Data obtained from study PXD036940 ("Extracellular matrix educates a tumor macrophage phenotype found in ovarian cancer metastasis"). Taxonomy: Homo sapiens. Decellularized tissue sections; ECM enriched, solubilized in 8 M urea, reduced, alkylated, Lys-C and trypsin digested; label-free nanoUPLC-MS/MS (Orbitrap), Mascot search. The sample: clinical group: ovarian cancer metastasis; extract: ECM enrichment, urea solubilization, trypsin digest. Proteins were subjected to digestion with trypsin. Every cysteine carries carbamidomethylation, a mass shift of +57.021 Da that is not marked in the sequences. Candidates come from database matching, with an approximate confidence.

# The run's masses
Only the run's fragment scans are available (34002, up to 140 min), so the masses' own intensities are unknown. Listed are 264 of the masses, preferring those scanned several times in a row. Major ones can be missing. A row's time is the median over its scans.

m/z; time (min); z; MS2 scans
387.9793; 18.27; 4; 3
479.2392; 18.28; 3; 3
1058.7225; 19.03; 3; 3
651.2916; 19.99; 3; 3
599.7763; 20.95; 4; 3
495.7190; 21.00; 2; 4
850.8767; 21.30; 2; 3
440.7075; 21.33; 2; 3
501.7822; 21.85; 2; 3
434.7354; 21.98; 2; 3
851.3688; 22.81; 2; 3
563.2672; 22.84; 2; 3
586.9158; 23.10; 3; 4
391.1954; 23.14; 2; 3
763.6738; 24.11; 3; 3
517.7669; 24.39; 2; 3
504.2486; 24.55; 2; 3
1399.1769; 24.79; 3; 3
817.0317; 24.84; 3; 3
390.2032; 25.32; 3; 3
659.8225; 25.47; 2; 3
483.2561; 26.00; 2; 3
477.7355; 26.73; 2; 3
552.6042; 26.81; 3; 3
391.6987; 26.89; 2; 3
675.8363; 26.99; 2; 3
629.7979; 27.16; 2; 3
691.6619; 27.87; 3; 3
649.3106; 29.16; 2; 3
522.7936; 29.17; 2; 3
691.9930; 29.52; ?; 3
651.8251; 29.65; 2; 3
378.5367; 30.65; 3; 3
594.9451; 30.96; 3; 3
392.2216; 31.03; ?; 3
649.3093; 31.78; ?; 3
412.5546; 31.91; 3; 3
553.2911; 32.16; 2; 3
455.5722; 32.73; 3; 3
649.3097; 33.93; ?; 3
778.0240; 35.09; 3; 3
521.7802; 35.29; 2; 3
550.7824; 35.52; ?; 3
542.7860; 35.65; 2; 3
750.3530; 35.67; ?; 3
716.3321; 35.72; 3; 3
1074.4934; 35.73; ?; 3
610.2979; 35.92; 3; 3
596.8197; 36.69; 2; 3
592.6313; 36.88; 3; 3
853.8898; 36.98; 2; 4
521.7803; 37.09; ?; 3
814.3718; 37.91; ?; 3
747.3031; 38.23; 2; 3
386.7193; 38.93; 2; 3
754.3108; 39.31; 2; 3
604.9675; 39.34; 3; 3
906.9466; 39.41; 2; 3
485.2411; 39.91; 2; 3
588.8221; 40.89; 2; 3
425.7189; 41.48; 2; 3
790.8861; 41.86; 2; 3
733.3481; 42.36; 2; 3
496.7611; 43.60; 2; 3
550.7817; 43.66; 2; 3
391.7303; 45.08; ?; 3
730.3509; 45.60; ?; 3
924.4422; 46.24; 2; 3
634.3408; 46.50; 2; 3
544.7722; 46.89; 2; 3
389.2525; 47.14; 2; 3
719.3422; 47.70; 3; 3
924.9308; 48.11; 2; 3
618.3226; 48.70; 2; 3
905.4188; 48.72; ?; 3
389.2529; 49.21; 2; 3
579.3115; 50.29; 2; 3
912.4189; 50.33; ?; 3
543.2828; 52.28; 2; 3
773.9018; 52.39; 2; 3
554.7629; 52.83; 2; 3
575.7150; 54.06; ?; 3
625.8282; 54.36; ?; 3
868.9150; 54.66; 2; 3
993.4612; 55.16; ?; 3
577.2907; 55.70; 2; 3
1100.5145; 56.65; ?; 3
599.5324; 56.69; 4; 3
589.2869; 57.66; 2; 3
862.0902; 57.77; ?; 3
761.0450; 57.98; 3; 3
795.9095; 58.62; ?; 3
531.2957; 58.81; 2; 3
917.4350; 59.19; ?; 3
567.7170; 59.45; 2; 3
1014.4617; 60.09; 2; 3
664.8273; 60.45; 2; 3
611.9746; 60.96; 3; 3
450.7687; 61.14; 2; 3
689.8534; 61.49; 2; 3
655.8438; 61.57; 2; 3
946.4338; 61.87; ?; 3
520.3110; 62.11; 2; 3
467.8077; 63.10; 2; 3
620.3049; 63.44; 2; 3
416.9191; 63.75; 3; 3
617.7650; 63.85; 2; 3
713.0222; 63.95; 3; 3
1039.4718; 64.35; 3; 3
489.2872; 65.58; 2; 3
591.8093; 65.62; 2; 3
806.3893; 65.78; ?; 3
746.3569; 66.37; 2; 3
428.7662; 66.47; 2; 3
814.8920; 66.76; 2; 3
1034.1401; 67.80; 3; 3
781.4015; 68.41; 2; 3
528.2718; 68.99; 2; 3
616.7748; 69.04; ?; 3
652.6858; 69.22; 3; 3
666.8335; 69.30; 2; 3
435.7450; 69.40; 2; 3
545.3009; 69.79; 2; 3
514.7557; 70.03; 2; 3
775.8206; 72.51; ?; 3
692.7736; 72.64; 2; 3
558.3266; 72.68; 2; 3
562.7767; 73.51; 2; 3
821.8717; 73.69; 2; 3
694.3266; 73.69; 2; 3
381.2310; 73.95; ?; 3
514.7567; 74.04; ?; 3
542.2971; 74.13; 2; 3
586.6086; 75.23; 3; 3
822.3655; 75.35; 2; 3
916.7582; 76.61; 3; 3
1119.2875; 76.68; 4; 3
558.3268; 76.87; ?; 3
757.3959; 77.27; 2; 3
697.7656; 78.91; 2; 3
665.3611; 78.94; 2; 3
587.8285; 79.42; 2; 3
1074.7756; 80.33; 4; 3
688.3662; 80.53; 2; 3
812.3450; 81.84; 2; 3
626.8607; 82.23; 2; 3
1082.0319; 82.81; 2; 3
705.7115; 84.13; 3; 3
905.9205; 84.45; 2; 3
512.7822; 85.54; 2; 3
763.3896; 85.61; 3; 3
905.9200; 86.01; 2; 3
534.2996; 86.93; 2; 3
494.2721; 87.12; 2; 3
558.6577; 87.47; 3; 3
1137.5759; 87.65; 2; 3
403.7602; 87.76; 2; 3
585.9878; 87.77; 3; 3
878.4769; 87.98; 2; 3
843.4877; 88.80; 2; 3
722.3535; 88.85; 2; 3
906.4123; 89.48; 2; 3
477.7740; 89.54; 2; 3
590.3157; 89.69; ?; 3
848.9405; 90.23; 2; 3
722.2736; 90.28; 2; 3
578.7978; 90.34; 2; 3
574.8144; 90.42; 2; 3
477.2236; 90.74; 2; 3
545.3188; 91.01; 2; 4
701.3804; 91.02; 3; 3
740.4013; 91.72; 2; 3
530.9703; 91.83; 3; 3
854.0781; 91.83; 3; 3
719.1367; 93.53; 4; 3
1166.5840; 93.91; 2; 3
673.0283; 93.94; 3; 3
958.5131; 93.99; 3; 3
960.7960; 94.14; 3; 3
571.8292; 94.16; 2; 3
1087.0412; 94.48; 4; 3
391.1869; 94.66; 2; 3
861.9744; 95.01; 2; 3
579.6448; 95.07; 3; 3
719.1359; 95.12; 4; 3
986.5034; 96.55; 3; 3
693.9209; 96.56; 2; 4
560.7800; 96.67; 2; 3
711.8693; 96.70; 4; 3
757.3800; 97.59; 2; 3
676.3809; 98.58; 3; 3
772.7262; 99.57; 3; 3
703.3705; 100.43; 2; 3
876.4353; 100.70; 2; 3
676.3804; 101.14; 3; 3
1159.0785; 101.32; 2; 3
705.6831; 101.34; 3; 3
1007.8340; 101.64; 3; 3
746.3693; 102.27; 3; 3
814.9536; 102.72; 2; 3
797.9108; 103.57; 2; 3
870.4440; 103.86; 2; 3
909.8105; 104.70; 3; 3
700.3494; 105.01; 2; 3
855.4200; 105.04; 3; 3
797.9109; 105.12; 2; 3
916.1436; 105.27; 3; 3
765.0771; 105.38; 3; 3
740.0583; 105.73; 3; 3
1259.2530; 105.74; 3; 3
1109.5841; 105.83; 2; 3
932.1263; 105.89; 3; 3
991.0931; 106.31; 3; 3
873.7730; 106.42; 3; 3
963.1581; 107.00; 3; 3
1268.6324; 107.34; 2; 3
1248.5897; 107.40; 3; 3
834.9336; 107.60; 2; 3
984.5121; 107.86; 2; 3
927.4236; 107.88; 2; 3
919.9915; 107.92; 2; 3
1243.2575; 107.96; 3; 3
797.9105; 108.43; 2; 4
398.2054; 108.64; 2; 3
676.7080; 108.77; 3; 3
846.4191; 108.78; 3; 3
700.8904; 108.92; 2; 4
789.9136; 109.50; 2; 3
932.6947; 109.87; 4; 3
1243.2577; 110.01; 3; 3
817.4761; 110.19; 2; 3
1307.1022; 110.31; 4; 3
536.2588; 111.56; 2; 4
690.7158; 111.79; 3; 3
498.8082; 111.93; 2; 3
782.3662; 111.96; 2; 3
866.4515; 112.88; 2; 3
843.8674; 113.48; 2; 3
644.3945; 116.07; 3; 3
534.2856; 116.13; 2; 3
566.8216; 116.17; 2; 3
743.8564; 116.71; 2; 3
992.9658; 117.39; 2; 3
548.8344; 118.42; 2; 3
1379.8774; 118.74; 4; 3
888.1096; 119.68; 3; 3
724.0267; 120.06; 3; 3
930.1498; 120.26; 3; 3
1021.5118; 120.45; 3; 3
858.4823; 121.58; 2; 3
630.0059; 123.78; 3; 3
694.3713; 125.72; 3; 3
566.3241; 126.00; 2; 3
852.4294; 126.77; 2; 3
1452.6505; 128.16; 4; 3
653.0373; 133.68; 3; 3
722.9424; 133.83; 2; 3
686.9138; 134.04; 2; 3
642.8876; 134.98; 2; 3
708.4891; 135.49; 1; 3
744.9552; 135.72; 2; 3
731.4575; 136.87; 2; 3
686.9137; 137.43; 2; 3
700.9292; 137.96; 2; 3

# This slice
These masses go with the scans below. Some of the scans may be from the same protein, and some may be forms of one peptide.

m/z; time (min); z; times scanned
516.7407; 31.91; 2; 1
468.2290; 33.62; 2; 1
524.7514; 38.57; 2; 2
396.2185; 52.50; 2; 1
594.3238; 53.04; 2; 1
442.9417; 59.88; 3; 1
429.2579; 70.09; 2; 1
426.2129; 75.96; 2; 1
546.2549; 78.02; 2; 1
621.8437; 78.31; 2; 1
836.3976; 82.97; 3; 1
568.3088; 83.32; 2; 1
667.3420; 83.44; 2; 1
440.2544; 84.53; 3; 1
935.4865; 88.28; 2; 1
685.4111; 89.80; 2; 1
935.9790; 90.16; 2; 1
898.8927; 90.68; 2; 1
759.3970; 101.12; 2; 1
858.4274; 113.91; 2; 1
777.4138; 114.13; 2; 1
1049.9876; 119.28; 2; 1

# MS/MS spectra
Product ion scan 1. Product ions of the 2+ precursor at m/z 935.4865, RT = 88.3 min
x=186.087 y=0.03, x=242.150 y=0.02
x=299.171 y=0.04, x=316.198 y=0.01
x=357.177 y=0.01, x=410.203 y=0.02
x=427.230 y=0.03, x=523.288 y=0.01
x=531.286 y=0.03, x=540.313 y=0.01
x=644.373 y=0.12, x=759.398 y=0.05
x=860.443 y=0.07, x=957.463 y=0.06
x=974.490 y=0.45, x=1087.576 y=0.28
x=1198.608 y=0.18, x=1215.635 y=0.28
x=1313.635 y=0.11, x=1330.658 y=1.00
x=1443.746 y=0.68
Fragment ions: 531.286 is y4 | 644.373 is y5 +L | 759.398 is y6 +D | 860.443 is y7 +T | 974.490 is y8 +N | 1087.576 is y9 +I | 1215.635 is y10 +Q | 1330.658 is y11 +D | 1443.746 is y12 +I | 186.087 is b2 +AN | 299.171 is b3 +L | 427.230 is b4 +Q | 540.313 is b5 +I | 957.463 is y8-NH3 | 1198.608 is y10-NH3 | 1313.635 is y11-NH3 | 410.203 is b4-NH3 | 523.288 is b5-NH3 | 242.150 is int. LQ | 357.177 is int. QID
Best match: ANLQIDQINTDLNLER
Confidence in the match: confident, 99%
Protein: Myosin-9 (MYH9, P35579)

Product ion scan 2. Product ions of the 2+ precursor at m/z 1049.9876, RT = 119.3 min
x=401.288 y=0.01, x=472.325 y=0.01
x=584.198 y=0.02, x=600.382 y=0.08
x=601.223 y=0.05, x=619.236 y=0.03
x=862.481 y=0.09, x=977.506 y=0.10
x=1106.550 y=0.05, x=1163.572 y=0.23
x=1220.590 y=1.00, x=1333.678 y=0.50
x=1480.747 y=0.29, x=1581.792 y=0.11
Fragment ions: 401.288 is y3 +LLR | 472.325 is y4 +A | 600.382 is y5 +Q | 862.481 is y7 +FD | 977.506 is y8 +D | 1106.550 is y9 +E | 1163.572 is y10 +G | 1220.590 is y11 +G | 1333.678 is y12 +L | 1480.747 is y13 +F | 1581.792 is y14 +T | 619.236 is b6 | 601.223 is b6-H2O
Best match: [Carbamyl]-STNGDTFLGGEDFDQALLR
Confidence in the match: likely, 75%
Protein: Stress-70 protein, mitochondrial (HSPA9, P38646), if the peptide is right

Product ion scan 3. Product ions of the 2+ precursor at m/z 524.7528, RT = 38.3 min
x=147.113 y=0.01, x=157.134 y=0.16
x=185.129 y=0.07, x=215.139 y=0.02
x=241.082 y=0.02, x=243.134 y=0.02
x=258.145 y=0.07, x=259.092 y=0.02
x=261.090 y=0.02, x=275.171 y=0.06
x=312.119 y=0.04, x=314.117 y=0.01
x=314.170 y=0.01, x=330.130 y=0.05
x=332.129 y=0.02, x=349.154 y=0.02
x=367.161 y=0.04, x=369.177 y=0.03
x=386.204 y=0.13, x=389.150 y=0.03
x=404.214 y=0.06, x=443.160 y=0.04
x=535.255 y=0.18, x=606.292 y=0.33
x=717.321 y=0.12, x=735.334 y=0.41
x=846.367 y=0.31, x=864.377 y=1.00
Fragment ions: 147.113 is y1 +K | 275.171 is y2 +Q | 404.214 is y3 +E | 535.255 is y4 +M | 606.292 is y5 +A | 735.334 is y6 +E | 864.377 is y7 +E | 185.129 is b2 +AL | 314.170 is b3 +E | 258.145 is y2-NH3 | 386.204 is y3-H2O | 717.321 is y6-H2O | 846.367 is y7-H2O | 157.134 is a2 | 215.139 is int. LE-CO | 241.082 is int. EE-H2O | 243.134 is int. LE | 259.092 is int. EE | 261.090 is int. ME | 312.119 is int. EEA-H2O | 314.117 is int. EAM-H2O | 330.130 is int. EEA | 332.129 is int. EAM | 389.150 is int. MEQ
Best match: ALEEAMEQK
Confidence in the match: confident, 99%
Protein: Myosin-9 (MYH9, P35579)

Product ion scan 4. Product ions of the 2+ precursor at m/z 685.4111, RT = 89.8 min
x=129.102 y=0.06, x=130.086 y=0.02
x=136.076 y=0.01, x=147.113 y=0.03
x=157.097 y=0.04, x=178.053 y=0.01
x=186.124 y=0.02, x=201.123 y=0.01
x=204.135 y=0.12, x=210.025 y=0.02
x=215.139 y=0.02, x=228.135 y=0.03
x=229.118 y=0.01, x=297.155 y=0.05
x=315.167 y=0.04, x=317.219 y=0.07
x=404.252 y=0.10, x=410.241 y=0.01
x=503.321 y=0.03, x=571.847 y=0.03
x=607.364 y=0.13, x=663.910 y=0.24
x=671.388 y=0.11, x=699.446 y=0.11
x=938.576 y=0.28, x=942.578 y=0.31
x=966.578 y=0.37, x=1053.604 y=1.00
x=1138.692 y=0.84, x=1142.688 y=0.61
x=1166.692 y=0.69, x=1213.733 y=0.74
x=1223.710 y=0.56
Fragment ions: 147.113 is y1 +K | 204.135 is y2 +G | 317.219 is y3 +L | 404.252 is y4 +S | 503.321 is y5 +V | 699.446 is y7 +PV | 942.578 is y9 +SR | 1142.688 is y11 +SL | 571.847 is y11²⁺ | 1213.733 is y12 +A | 607.364 is y12²⁺ | 157.097 is b1 +[Carbamyl]-I | 228.135 is b2 +A | 315.167 is b3 +S | 671.388 is b6 +LSR | 966.578 is b9 +PVV | 1053.604 is b10 +S | 1166.692 is b11 +L | 1223.710 is b12 +G | 130.086 is y1-NH3 | 186.124 is y2-H2O | 297.155 is b3-H2O | 410.241 is b4-H2O | 129.102 is a1 | 938.576 is a9 | 1138.692 is a11 | 201.123 is int. SL
Best match: [Carbamyl]-IASLSRPVVSLGK
Confidence in the match: probable, 85%
Protein: Enoyl-CoA hydratase domain-containing protein 3, mitochondrial (ECHDC3, Q96DC8)

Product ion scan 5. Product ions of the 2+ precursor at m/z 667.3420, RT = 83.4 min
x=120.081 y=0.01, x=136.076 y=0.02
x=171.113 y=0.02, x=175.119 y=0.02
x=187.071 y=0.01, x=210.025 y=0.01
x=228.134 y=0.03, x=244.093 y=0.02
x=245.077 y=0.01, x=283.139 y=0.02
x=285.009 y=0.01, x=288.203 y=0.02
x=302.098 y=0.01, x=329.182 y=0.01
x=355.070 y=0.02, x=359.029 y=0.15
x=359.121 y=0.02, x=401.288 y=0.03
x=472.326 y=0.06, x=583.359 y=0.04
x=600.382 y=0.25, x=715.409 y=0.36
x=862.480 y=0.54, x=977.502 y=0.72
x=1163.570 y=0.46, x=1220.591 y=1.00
Fragment ions: 175.119 is y1 +R | 288.203 is y2 +L | 401.288 is y3 +L | 472.326 is y4 +A | 600.382 is y5 +Q | 715.409 is y6 +D | 862.480 is y7 +F | 977.502 is y8 +D | 1163.570 is y10 +GE | 1220.591 is y11 +G | 171.113 is b2 +LG | 228.134 is b3 +G | 583.359 is y5-NH3 | 187.071 is int. GE | 244.093 is int. DQ | 245.077 is int. ED | 302.098 is int. GED | 359.121 is int. GGED | 120.081 is immonium F
Best match: LGGEDFDQALLR
Confidence in the match: confident, 99%
Protein: Stress-70 protein, mitochondrial (HSPA9, P38646)

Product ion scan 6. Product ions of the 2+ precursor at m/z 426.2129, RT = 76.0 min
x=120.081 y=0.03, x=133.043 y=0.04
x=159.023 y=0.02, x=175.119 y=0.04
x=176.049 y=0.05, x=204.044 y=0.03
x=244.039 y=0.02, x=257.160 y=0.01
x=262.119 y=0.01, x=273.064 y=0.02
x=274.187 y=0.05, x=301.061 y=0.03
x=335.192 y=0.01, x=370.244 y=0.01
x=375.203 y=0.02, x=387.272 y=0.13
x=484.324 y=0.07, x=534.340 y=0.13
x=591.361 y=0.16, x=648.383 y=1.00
Fragment ions: 175.119 is y1 +R | 274.187 is y2 +V | 387.272 is y3 +L | 534.340 is y4 +F | 591.361 is y5 +G | 648.383 is y6 +G | 204.044 is b1 +[Carbamyl]-C | 257.160 is y2-NH3 | 370.244 is y3-NH3 | 176.049 is a1 | 262.119 is int. GGF | 375.203 is int. GGFL | 120.081 is immonium F | 133.043 is immonium C(cam)
Best match: [Carbamyl]-CGGFLVR
Confidence in the match: probable, 90%
Protein: Cathepsin G (CTSG, P08311)

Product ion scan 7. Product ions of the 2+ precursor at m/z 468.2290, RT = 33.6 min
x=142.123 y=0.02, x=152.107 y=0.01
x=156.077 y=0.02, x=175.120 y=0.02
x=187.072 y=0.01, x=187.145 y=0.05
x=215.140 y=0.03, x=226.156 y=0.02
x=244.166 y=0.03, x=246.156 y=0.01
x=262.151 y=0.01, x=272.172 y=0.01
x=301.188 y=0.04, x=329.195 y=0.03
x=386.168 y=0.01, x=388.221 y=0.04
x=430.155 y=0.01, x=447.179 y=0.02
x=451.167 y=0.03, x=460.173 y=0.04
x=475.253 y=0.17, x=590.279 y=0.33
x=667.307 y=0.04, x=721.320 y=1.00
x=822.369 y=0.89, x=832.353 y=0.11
Fragment ions: 244.166 is y2 +PK | 301.188 is y3 +G | 388.221 is y4 +S | 475.253 is y5 +S | 590.279 is y6 +D | 721.320 is y7 +M | 822.369 is y8 +T | 215.140 is b2 +LT | 226.156 is y2-H2O | 187.145 is a2
Best match: LTMDSSGPK
Confidence in the match: confident, 99%
Protein: Stress-70 protein, mitochondrial (HSPA9, P38646)

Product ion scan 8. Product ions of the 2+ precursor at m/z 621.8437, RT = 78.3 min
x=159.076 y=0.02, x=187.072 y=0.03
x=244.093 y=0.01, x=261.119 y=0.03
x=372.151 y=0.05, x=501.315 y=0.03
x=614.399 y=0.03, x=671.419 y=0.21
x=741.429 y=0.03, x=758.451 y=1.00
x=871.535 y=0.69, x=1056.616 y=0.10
Fragment ions: 501.315 is y4 | 614.399 is y5 +L | 671.419 is y6 +G | 758.451 is y7 +S | 871.535 is y8 +I | 1056.616 is y10 +GQ | 187.072 is b2 +DA | 244.093 is b3 +G | 372.151 is b4 +Q | 741.429 is y7-NH3 | 159.076 is a2
Best match: DAGQISGLNVLR
Confidence in the match: confident, 99%
Protein: Stress-70 protein, mitochondrial (HSPA9, P38646)

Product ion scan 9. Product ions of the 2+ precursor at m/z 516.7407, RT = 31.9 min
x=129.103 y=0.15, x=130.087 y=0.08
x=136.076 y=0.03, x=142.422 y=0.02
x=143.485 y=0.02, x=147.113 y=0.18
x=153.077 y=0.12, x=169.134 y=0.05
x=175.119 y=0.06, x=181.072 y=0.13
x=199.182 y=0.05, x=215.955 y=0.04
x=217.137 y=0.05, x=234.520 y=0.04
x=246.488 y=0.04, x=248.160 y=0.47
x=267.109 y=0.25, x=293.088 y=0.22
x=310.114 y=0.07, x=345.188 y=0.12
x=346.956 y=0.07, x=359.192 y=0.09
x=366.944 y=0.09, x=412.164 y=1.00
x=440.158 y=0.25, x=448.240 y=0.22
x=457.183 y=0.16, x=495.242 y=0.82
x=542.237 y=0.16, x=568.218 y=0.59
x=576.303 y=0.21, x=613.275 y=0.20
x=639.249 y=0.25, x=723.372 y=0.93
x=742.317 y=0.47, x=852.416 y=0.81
Fragment ions: 147.113 is y1 +K | 248.160 is y2 +T | 448.240 is y4 +AE | 576.303 is y5 +Q | 723.372 is y6 +F | 852.416 is y7 +E | 181.072 is b1 +[Carbamyl]-H | 310.114 is b2 +E | 457.183 is b3 +F | 129.103 is y1-H2O | 130.087 is y1-NH3 | 359.192 is y3-H2O | 568.218 is b4-NH3 | 639.249 is b5-NH3 | 153.077 is a1
Best match: [Carbamyl]-HEFQAETK
Confidence in the match: probable, 90%
Protein: Heat shock protein 75 kDa, mitochondrial (TRAP1, Q12931)

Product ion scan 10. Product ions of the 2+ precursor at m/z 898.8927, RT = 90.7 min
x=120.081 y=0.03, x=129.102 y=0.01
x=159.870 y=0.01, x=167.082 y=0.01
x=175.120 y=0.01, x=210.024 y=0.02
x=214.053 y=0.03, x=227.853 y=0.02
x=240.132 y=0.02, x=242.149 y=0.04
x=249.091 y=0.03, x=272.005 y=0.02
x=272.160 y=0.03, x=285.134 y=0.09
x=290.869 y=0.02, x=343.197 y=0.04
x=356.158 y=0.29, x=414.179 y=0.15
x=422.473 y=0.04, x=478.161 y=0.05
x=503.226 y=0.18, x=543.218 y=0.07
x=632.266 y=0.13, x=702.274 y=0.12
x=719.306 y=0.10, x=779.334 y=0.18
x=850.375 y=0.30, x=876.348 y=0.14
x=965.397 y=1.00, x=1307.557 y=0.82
Fragment ions: 356.158 is y3 +HEA | 503.226 is y4 +F | 632.266 is y5 +E | 779.334 is y6 +F | 850.375 is y7 +A | 965.397 is y8 +D | 1307.557 is y11 +NDI | 242.149 is b3 +AGL | 343.197 is b4 +T | 719.306 is b7 +M[Oxidation]ND | 702.274 is b7-NH3 | 249.091 is int. TM[Oxidation] | 272.160 is int. GLT | 285.134 is int. FH | 414.179 is int. EFH | 478.161 is int. TM[Oxidation]ND | 543.218 is int. EFHE | 120.081 is immonium F
Best match: AGLTM[Oxidation]NDIDAFEFHEA
Confidence in the match: confident, 99%
Protein: Trifunctional enzyme subunit beta, mitochondrial (HADHB, P55084)

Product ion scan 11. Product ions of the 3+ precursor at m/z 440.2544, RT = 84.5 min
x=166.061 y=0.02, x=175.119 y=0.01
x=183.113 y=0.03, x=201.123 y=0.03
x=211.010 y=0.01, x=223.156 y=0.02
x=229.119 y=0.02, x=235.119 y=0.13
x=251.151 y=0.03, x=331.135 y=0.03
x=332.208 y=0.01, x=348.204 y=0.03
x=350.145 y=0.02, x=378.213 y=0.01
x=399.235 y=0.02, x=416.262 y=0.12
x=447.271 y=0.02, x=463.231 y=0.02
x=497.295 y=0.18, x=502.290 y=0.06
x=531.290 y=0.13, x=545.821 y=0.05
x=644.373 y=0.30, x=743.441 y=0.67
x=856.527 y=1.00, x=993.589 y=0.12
Fragment ions: 175.119 is y1 +R | 416.262 is y3 +QL | 531.290 is y4 +D | 644.373 is y5 +L | 743.441 is y6 +V | 856.527 is y7 +L | 993.589 is y8 +H | 497.295 is y8²⁺ | 545.821 is y9²⁺ +P | 229.119 is b2 +LD | 463.231 is b4 +PH | 399.235 is y3-NH3 | 201.123 is a2 | 223.156 is int. HL-CO | 235.119 is int. PH | 251.151 is int. HL | 348.204 is int. PHL | 350.145 is int. DPH | 447.271 is int. PHLV
Best match: LDPHLVLDQLR
Confidence in the match: confident, 99%
Protein: Myosin-9 (MYH9, P35579) (or a close relative)

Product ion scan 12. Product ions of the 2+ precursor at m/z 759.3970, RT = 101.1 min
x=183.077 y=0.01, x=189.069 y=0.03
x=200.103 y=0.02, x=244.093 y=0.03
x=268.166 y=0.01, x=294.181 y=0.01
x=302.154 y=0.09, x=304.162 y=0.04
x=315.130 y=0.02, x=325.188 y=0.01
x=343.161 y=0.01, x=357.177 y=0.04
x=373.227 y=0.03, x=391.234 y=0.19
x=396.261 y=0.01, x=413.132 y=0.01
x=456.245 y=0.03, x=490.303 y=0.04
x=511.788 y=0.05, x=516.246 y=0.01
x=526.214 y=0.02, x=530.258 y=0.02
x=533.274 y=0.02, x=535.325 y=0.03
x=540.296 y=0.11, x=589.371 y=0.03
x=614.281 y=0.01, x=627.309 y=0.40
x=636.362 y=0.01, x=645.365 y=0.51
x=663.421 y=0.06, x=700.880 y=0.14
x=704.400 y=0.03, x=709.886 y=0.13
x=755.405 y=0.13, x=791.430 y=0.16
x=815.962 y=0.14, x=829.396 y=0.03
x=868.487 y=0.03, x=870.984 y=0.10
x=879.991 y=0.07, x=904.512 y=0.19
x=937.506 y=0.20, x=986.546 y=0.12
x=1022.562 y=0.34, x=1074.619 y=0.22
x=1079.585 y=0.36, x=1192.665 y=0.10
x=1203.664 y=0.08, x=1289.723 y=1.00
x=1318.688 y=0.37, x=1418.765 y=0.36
Fragment ions: 294.181 is y2 +FK | 391.234 is y3 +P | 490.303 is y4 +V | 589.371 is y5 +V | 704.400 is y6 +D | 791.430 is y7 +S | 904.512 is y8 +L | 1074.619 is y10 +GL | 1203.664 is y11 +E | 1318.688 is y12 +D | 200.103 is b2 +AQ | 315.130 is b3 +D | 614.281 is b6 +EGL | 373.227 is y3-H2O | 183.077 is b2-NH3
Best match: AQDEGLLSDVVPFK
Confidence in the match: confident, 99%
Protein: Trifunctional enzyme subunit beta, mitochondrial (HADHB, P55084)
Probable co-eluting peptide: MGLVDQLVEPLGPGLKPPEER (3+, m/z 758.74): 189.069 is b2 | 302.154 is b3 | 304.162 is y2 | 516.246 is b5 | 530.258 is y4 | 627.309 is y5 | 755.405 is y6 | 868.487 is y7 | 1022.562 is y9 | 1079.585 is y10 | 1192.665 is y11 | 1289.723 is y12 | 1418.765 is y13

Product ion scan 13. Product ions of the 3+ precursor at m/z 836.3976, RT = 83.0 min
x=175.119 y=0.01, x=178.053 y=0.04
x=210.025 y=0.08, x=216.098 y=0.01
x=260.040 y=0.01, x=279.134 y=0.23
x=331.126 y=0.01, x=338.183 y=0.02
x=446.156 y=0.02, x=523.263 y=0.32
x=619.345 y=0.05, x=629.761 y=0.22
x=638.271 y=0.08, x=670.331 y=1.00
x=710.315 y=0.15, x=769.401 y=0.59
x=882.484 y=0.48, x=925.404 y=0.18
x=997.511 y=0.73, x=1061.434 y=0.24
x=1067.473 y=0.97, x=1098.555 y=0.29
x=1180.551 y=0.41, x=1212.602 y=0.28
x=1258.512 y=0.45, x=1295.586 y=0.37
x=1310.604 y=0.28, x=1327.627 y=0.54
Fragment ions: 175.119 is y1 +R | 338.183 is y2 +Y | 523.263 is y4 +GQ | 670.331 is y5 +F | 769.401 is y6 +V | 882.484 is y7 +L | 997.511 is y8 +D | 1098.555 is y9 +T | 1212.602 is y10 +N | 1327.627 is y11 +D | 710.315 is b7 | 925.404 is b10 +GSA | 1067.473 is b12 +AA | 1180.551 is b13 +L | 1295.586 is b14 +D | 1310.604 is y11-NH3 | 216.098 is int. NT | 331.126 is int. DNT
Best match: GEEGTHVGSAAALDNTDLVFGQYR
Confidence in the match: confident, 99%
Protein: 2-oxoisovalerate dehydrogenase subunit alpha, mitochondrial (BCKDHA, P12694)

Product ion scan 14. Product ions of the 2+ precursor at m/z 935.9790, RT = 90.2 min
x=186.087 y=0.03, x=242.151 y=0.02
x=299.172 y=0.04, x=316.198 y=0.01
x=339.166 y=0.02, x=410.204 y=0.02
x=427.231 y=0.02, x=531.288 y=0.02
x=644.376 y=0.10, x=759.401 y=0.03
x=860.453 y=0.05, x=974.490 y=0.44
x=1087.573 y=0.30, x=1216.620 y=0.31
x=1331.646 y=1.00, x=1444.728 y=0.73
Compared with scan 1, the neutral mass is about 0.99 Da heavier. The peaks in common include that scan's b3, b4, y4, y5, y6, y7, y8 and y9. Shifted by that mass: scan 1's y10 to 1216.620, y11 to 1331.646, y12 to 1444.728.
Fragment ions: 531.288 is y4 | 644.376 is y5 +L | 759.401 is y6 +D | 860.453 is y7 +T | 974.490 is y8 +N | 1087.573 is y9 +I | 1216.620 is y10 +Q[Deamidated] | 1331.646 is y11 +D | 1444.728 is y12 +I | 186.087 is b2 +AN | 299.172 is b3 +L | 427.231 is b4 +Q | 410.204 is b4-NH3 | 242.151 is int. LQ
Best match: ANLQIDQ[Deamidated]INTDLNLER
Confidence in the match: confident, 99%
Protein: Myosin-9 (MYH9, P35579)

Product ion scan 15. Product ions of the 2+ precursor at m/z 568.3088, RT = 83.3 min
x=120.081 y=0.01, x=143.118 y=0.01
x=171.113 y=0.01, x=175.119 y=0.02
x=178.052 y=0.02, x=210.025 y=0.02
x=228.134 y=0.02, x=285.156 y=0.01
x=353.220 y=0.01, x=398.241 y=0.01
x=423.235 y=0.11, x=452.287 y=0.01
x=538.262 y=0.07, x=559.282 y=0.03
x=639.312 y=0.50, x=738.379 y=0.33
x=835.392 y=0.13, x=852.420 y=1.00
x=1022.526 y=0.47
Fragment ions: 175.119 is y1 +R | 423.235 is y3 +FT | 538.262 is y4 +D | 639.312 is y5 +T | 738.379 is y6 +V | 852.420 is y7 +N | 1022.526 is y9 +GI | 171.113 is b2 +LG | 398.241 is b4 +IN | 835.392 is y7-NH3 | 143.118 is a2 | 228.134 is int. IN | 285.156 is int. GIN | 120.081 is immonium F
Best match: LGINVTDFTR
Confidence in the match: confident, 99%
Protein: Myosin-9 (MYH9, P35579)

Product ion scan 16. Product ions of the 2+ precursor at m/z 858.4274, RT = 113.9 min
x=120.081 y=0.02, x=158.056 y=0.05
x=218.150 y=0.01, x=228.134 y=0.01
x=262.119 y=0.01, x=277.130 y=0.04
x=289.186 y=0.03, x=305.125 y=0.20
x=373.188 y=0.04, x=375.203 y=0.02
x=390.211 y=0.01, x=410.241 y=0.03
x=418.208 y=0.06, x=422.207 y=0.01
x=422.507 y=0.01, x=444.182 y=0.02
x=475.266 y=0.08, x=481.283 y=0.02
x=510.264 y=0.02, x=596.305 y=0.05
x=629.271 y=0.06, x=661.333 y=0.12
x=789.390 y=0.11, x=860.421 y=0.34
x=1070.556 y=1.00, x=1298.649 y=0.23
Fragment ions: 218.150 is y2 +AK | 289.186 is y3 +A | 475.266 is y4 +W | 661.333 is y6 +AD | 789.390 is y7 +Q | 860.421 is y8 +A | 1070.556 is y10 +PL | 1298.649 is y12 +NN | 158.056 is b1 +[Carbamyl]-N | 305.125 is b2 +F | 418.208 is b3 +I | 422.207 is y8-NH3²⁺ | 629.271 is b5-NH3 | 277.130 is a2 | 390.211 is a3 | 228.134 is int. IN | 375.203 is int. FIN | 410.241 is int. PLAQ | 596.305 is int. PLAQAD | 120.081 is immonium F
Best match: [Carbamyl]-NFINNPLAQADWAAK
Confidence in the match: probable, 90%
Protein: Myosin-9 (MYH9, P35579)

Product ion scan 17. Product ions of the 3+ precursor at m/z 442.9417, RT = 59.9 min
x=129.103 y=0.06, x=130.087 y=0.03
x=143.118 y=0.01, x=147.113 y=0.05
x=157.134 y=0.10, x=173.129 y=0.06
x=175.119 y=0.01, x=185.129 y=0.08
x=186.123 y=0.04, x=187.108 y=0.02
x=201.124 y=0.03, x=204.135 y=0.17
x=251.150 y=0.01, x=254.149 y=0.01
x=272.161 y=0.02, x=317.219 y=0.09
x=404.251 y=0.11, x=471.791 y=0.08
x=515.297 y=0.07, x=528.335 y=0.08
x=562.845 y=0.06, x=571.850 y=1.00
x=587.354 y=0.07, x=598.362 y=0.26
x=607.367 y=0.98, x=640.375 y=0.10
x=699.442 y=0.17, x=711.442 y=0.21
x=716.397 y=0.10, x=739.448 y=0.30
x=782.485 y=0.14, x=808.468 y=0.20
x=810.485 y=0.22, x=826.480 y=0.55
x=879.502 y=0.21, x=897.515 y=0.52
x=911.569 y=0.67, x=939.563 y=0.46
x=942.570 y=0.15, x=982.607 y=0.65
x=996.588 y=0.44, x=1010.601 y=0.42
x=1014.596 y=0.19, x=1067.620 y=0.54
Against scan 4, the neutral mass is about 43.00 Da lighter. Recurring here: scan 4's y1, y2, y3, y4, y7, y9, y11²⁺ and y12²⁺. Shifted by that mass: that scan's b2 to 185.129, b3 to 272.161, b10 to 1010.601.
Fragment ions: 147.113 is y1 +K | 204.135 is y2 +G | 317.219 is y3 +L | 404.251 is y4 +S | 699.442 is y7 +PVV | 942.570 is y9 +SR | 471.791 is y9²⁺ | 528.335 is y10²⁺ +L | 571.850 is y11²⁺ +S | 607.367 is y12²⁺ +A | 185.129 is b2 +IA | 272.161 is b3 +S | 1010.601 is b10 | 129.103 is y1-H2O | 130.087 is y1-NH3 | 186.123 is y2-H2O | 187.108 is y2-NH3 | 562.845 is y11-H2O²⁺ | 598.362 is y12-H2O²⁺ | 254.149 is b3-H2O | 157.134 is a2 | 982.607 is a10
Best match: IASLSRPVVSLGK
Confidence in the match: confident, 99%
Protein: Enoyl-CoA hydratase domain-containing protein 3, mitochondrial (ECHDC3, Q96DC8)

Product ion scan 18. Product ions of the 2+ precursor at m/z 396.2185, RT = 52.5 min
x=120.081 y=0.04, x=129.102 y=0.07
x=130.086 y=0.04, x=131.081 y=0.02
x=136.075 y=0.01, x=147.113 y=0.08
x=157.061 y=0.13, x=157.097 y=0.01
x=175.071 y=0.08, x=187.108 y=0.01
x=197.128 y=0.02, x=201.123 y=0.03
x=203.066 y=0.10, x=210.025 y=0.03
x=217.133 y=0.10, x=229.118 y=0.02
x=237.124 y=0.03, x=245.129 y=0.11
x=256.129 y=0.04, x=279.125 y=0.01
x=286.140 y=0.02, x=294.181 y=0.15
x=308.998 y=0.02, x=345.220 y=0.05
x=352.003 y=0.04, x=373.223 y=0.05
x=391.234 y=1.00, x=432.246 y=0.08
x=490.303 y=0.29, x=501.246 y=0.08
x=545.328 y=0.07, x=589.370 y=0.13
Compared with scan 12, this peptide measures about 726.36 Da lighter. The peaks in common include that scan's y2, y3, y4 and y5.
Fragment ions: 147.113 is y1 +K | 294.181 is y2 +F | 391.234 is y3 +P | 490.303 is y4 +V | 589.370 is y5 +V | 203.066 is b2 +SD | 129.102 is y1-H2O | 130.086 is y1-NH3 | 373.223 is y3-H2O | 175.071 is a2 | 197.128 is int. VP | 217.133 is int. PF-CO | 245.129 is int. PF | 120.081 is immonium F
Best match: SDVVPFK
Confidence in the match: confident, 99%
Protein: Trifunctional enzyme subunit beta, mitochondrial (HADHB, P55084)

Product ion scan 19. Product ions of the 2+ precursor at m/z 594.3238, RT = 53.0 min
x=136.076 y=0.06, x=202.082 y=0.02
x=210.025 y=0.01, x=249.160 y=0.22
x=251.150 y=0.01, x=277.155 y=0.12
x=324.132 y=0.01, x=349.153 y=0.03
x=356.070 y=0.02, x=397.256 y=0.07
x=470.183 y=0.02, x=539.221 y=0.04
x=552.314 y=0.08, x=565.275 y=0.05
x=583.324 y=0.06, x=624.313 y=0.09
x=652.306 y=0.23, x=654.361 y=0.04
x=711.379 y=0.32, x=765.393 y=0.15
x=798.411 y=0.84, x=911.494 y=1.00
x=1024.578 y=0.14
Fragment ions: 397.256 is y3 +HLK | 583.324 is y5 +GE | 654.361 is y6 +A | 711.379 is y7 +G | 798.411 is y8 +S | 911.494 is y9 +L | 1024.578 is y10 +L | 277.155 is b2 +YL | 249.160 is a2 | 251.150 is int. HL | 324.132 is int. GEH | 136.076 is immonium Y
Best match: YLLSGAGEHLK
Confidence in the match: confident, 99%
Protein: Myosin-9 (MYH9, P35579)

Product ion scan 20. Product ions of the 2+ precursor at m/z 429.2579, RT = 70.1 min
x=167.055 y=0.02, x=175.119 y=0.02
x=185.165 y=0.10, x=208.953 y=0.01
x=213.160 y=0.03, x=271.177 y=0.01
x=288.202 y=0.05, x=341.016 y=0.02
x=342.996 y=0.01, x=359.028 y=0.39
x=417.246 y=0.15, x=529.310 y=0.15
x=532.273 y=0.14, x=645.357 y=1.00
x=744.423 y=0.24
Fragment ions: 175.119 is y1 +R | 288.202 is y2 +L | 417.246 is y3 +Q[Deamidated] | 532.273 is y4 +D | 645.357 is y5 +L | 744.423 is y6 +V | 213.160 is b2 +LV | 271.177 is y2-NH3 | 185.165 is a2
Best match: LVLDQ[Deamidated]LR
Confidence in the match: confident, 99%
Protein: Myosin-9 (MYH9, P35579) (or a close relative)

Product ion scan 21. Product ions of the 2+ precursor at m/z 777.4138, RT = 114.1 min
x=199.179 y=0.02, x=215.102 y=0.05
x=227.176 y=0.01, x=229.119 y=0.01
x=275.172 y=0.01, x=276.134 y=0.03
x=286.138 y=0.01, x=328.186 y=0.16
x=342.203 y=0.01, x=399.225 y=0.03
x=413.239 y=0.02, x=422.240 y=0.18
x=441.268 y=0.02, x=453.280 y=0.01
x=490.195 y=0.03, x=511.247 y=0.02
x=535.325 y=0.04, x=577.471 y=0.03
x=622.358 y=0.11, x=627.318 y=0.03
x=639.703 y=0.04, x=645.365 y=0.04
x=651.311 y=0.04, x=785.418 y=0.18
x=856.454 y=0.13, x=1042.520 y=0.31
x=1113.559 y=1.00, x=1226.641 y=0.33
Fragment ions: 275.172 is y2 +QK | 422.240 is y3 +F | 535.325 is y4 +I | 622.358 is y5 +S | 785.418 is y6 +Y | 856.454 is y7 +A | 1042.520 is y9 +DA | 1113.559 is y10 +A | 1226.641 is y11 +I | 215.102 is b2 +VD | 328.186 is b3 +I | 441.268 is b4 +I | 199.179 is int. II-CO | 227.176 is int. II | 229.119 is int. DI | 276.134 is int. FQ | 342.203 is int. DII | 413.239 is int. DIIA
Best match: VDIIADAAYSIFQK
Confidence in the match: confident, 99%
Protein: Hydroxysteroid dehydrogenase-like protein 2 (HSDL2, Q6YN16)

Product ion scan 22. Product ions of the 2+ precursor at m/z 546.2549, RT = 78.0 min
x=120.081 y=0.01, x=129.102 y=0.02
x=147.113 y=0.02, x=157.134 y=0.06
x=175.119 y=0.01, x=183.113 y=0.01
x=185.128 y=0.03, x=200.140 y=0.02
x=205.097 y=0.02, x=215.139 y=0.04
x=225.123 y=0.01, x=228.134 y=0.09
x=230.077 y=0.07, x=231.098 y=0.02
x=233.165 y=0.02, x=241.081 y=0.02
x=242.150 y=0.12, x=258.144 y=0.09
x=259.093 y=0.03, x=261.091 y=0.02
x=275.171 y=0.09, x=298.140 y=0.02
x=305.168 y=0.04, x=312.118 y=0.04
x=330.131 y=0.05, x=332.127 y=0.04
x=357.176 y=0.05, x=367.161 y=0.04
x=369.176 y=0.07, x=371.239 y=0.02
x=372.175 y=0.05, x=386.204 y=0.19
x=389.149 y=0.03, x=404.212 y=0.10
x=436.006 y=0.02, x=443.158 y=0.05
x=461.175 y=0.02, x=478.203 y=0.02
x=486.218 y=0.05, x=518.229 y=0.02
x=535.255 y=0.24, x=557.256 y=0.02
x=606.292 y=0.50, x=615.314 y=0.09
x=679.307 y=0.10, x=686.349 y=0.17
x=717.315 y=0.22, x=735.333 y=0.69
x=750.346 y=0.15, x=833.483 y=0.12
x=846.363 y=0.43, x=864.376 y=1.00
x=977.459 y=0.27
Compared with scan 3, the neutral mass is about 43.00 Da heavier. The peaks in common include scan 3's y1, y2, y3, y4, y5, y6 and y7. Shifted by that mass: scan 3's b2 to 228.134, b3 to 357.176.
Fragment ions: 147.113 is y1 +K | 275.171 is y2 +Q | 404.212 is y3 +E | 535.255 is y4 +M | 606.292 is y5 +A | 735.333 is y6 +E | 864.376 is y7 +E | 977.459 is y8 +L | 228.134 is b2 +[Carbamyl]-AL | 357.176 is b3 +E | 486.218 is b4 +E | 557.256 is b5 +A | 129.102 is y1-H2O | 258.144 is y2-NH3 | 386.204 is y3-H2O | 518.229 is y4-NH3 | 846.363 is y7-H2O | 200.140 is a2 | 231.098 is int. EE-CO | 241.081 is int. EE-H2O | 259.093 is int. EE | 261.091 is int. ME | 312.118 is int. EEA-H2O | 330.131 is int. EEA | 332.127 is int. EAM | 372.175 is int. LEE | 389.149 is int. MEQ
Best match: [Carbamyl]-ALEEAMEQK
Confidence in the match: probable, 90%
Protein: Myosin-9 (MYH9, P35579)

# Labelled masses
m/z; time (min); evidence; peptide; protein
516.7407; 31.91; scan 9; [Carbamyl]-HEFQAETK; TRAP1
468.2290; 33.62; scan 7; LTMDSSGPK; HSPA9
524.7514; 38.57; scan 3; ALEEAMEQK; MYH9
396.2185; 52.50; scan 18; SDVVPFK; HADHB
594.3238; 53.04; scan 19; YLLSGAGEHLK; MYH9
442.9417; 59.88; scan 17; IASLSRPVVSLGK; ECHDC3
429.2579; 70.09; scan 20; LVLDQ[Deamidated]LR; MYH9 (or a close relative)
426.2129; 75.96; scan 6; [Carbamyl]-CGGFLVR; CTSG
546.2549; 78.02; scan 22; [Carbamyl]-ALEEAMEQK; MYH9
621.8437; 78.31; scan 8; DAGQISGLNVLR; HSPA9
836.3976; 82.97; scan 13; GEEGTHVGSAAALDNTDLVFGQYR; BCKDHA
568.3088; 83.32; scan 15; LGINVTDFTR; MYH9
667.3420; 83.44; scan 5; LGGEDFDQALLR; HSPA9
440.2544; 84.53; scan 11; LDPHLVLDQLR; MYH9 (or a close relative)
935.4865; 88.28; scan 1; ANLQIDQINTDLNLER; MYH9
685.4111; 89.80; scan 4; [Carbamyl]-IASLSRPVVSLGK; ECHDC3
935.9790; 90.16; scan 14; ANLQIDQ[Deamidated]INTDLNLER; MYH9
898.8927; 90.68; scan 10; AGLTM[Oxidation]NDIDAFEFHEA; HADHB
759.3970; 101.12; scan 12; AQDEGLLSDVVPFK; HADHB
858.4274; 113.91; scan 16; [Carbamyl]-NFINNPLAQADWAAK; MYH9
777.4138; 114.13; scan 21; VDIIADAAYSIFQK; HSDL2
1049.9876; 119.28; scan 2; [Carbamyl]-STNGDTFLGGEDFDQALLR (uncertain); HSPA9, if the peptide is right

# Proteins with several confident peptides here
- Scans 1, 3, 11, 14, 15, 16, 19, 20 and 22: 7 peptides of Myosin-9 (MYH9, P35579). These scans cover residues 15-29, 279-289, 378-387, 683-693, 1484-1492 and 1755-1770 of its 1960 residues. 2 of the peptides could also come from a close relative.
- Scans 5, 7 and 8: 3 peptides of Stress-70 protein, mitochondrial (HSPA9, P38646). These scans cover residues 207-218, 273-284 and 332-340 of its 679 residues. Scan 2 may belong here too.
- Scans 10, 12 and 18: 3 peptides of Trifunctional enzyme subunit beta, mitochondrial (HADHB, P55084). These scans cover residues 255-268 and 366-381 of its 474 residues.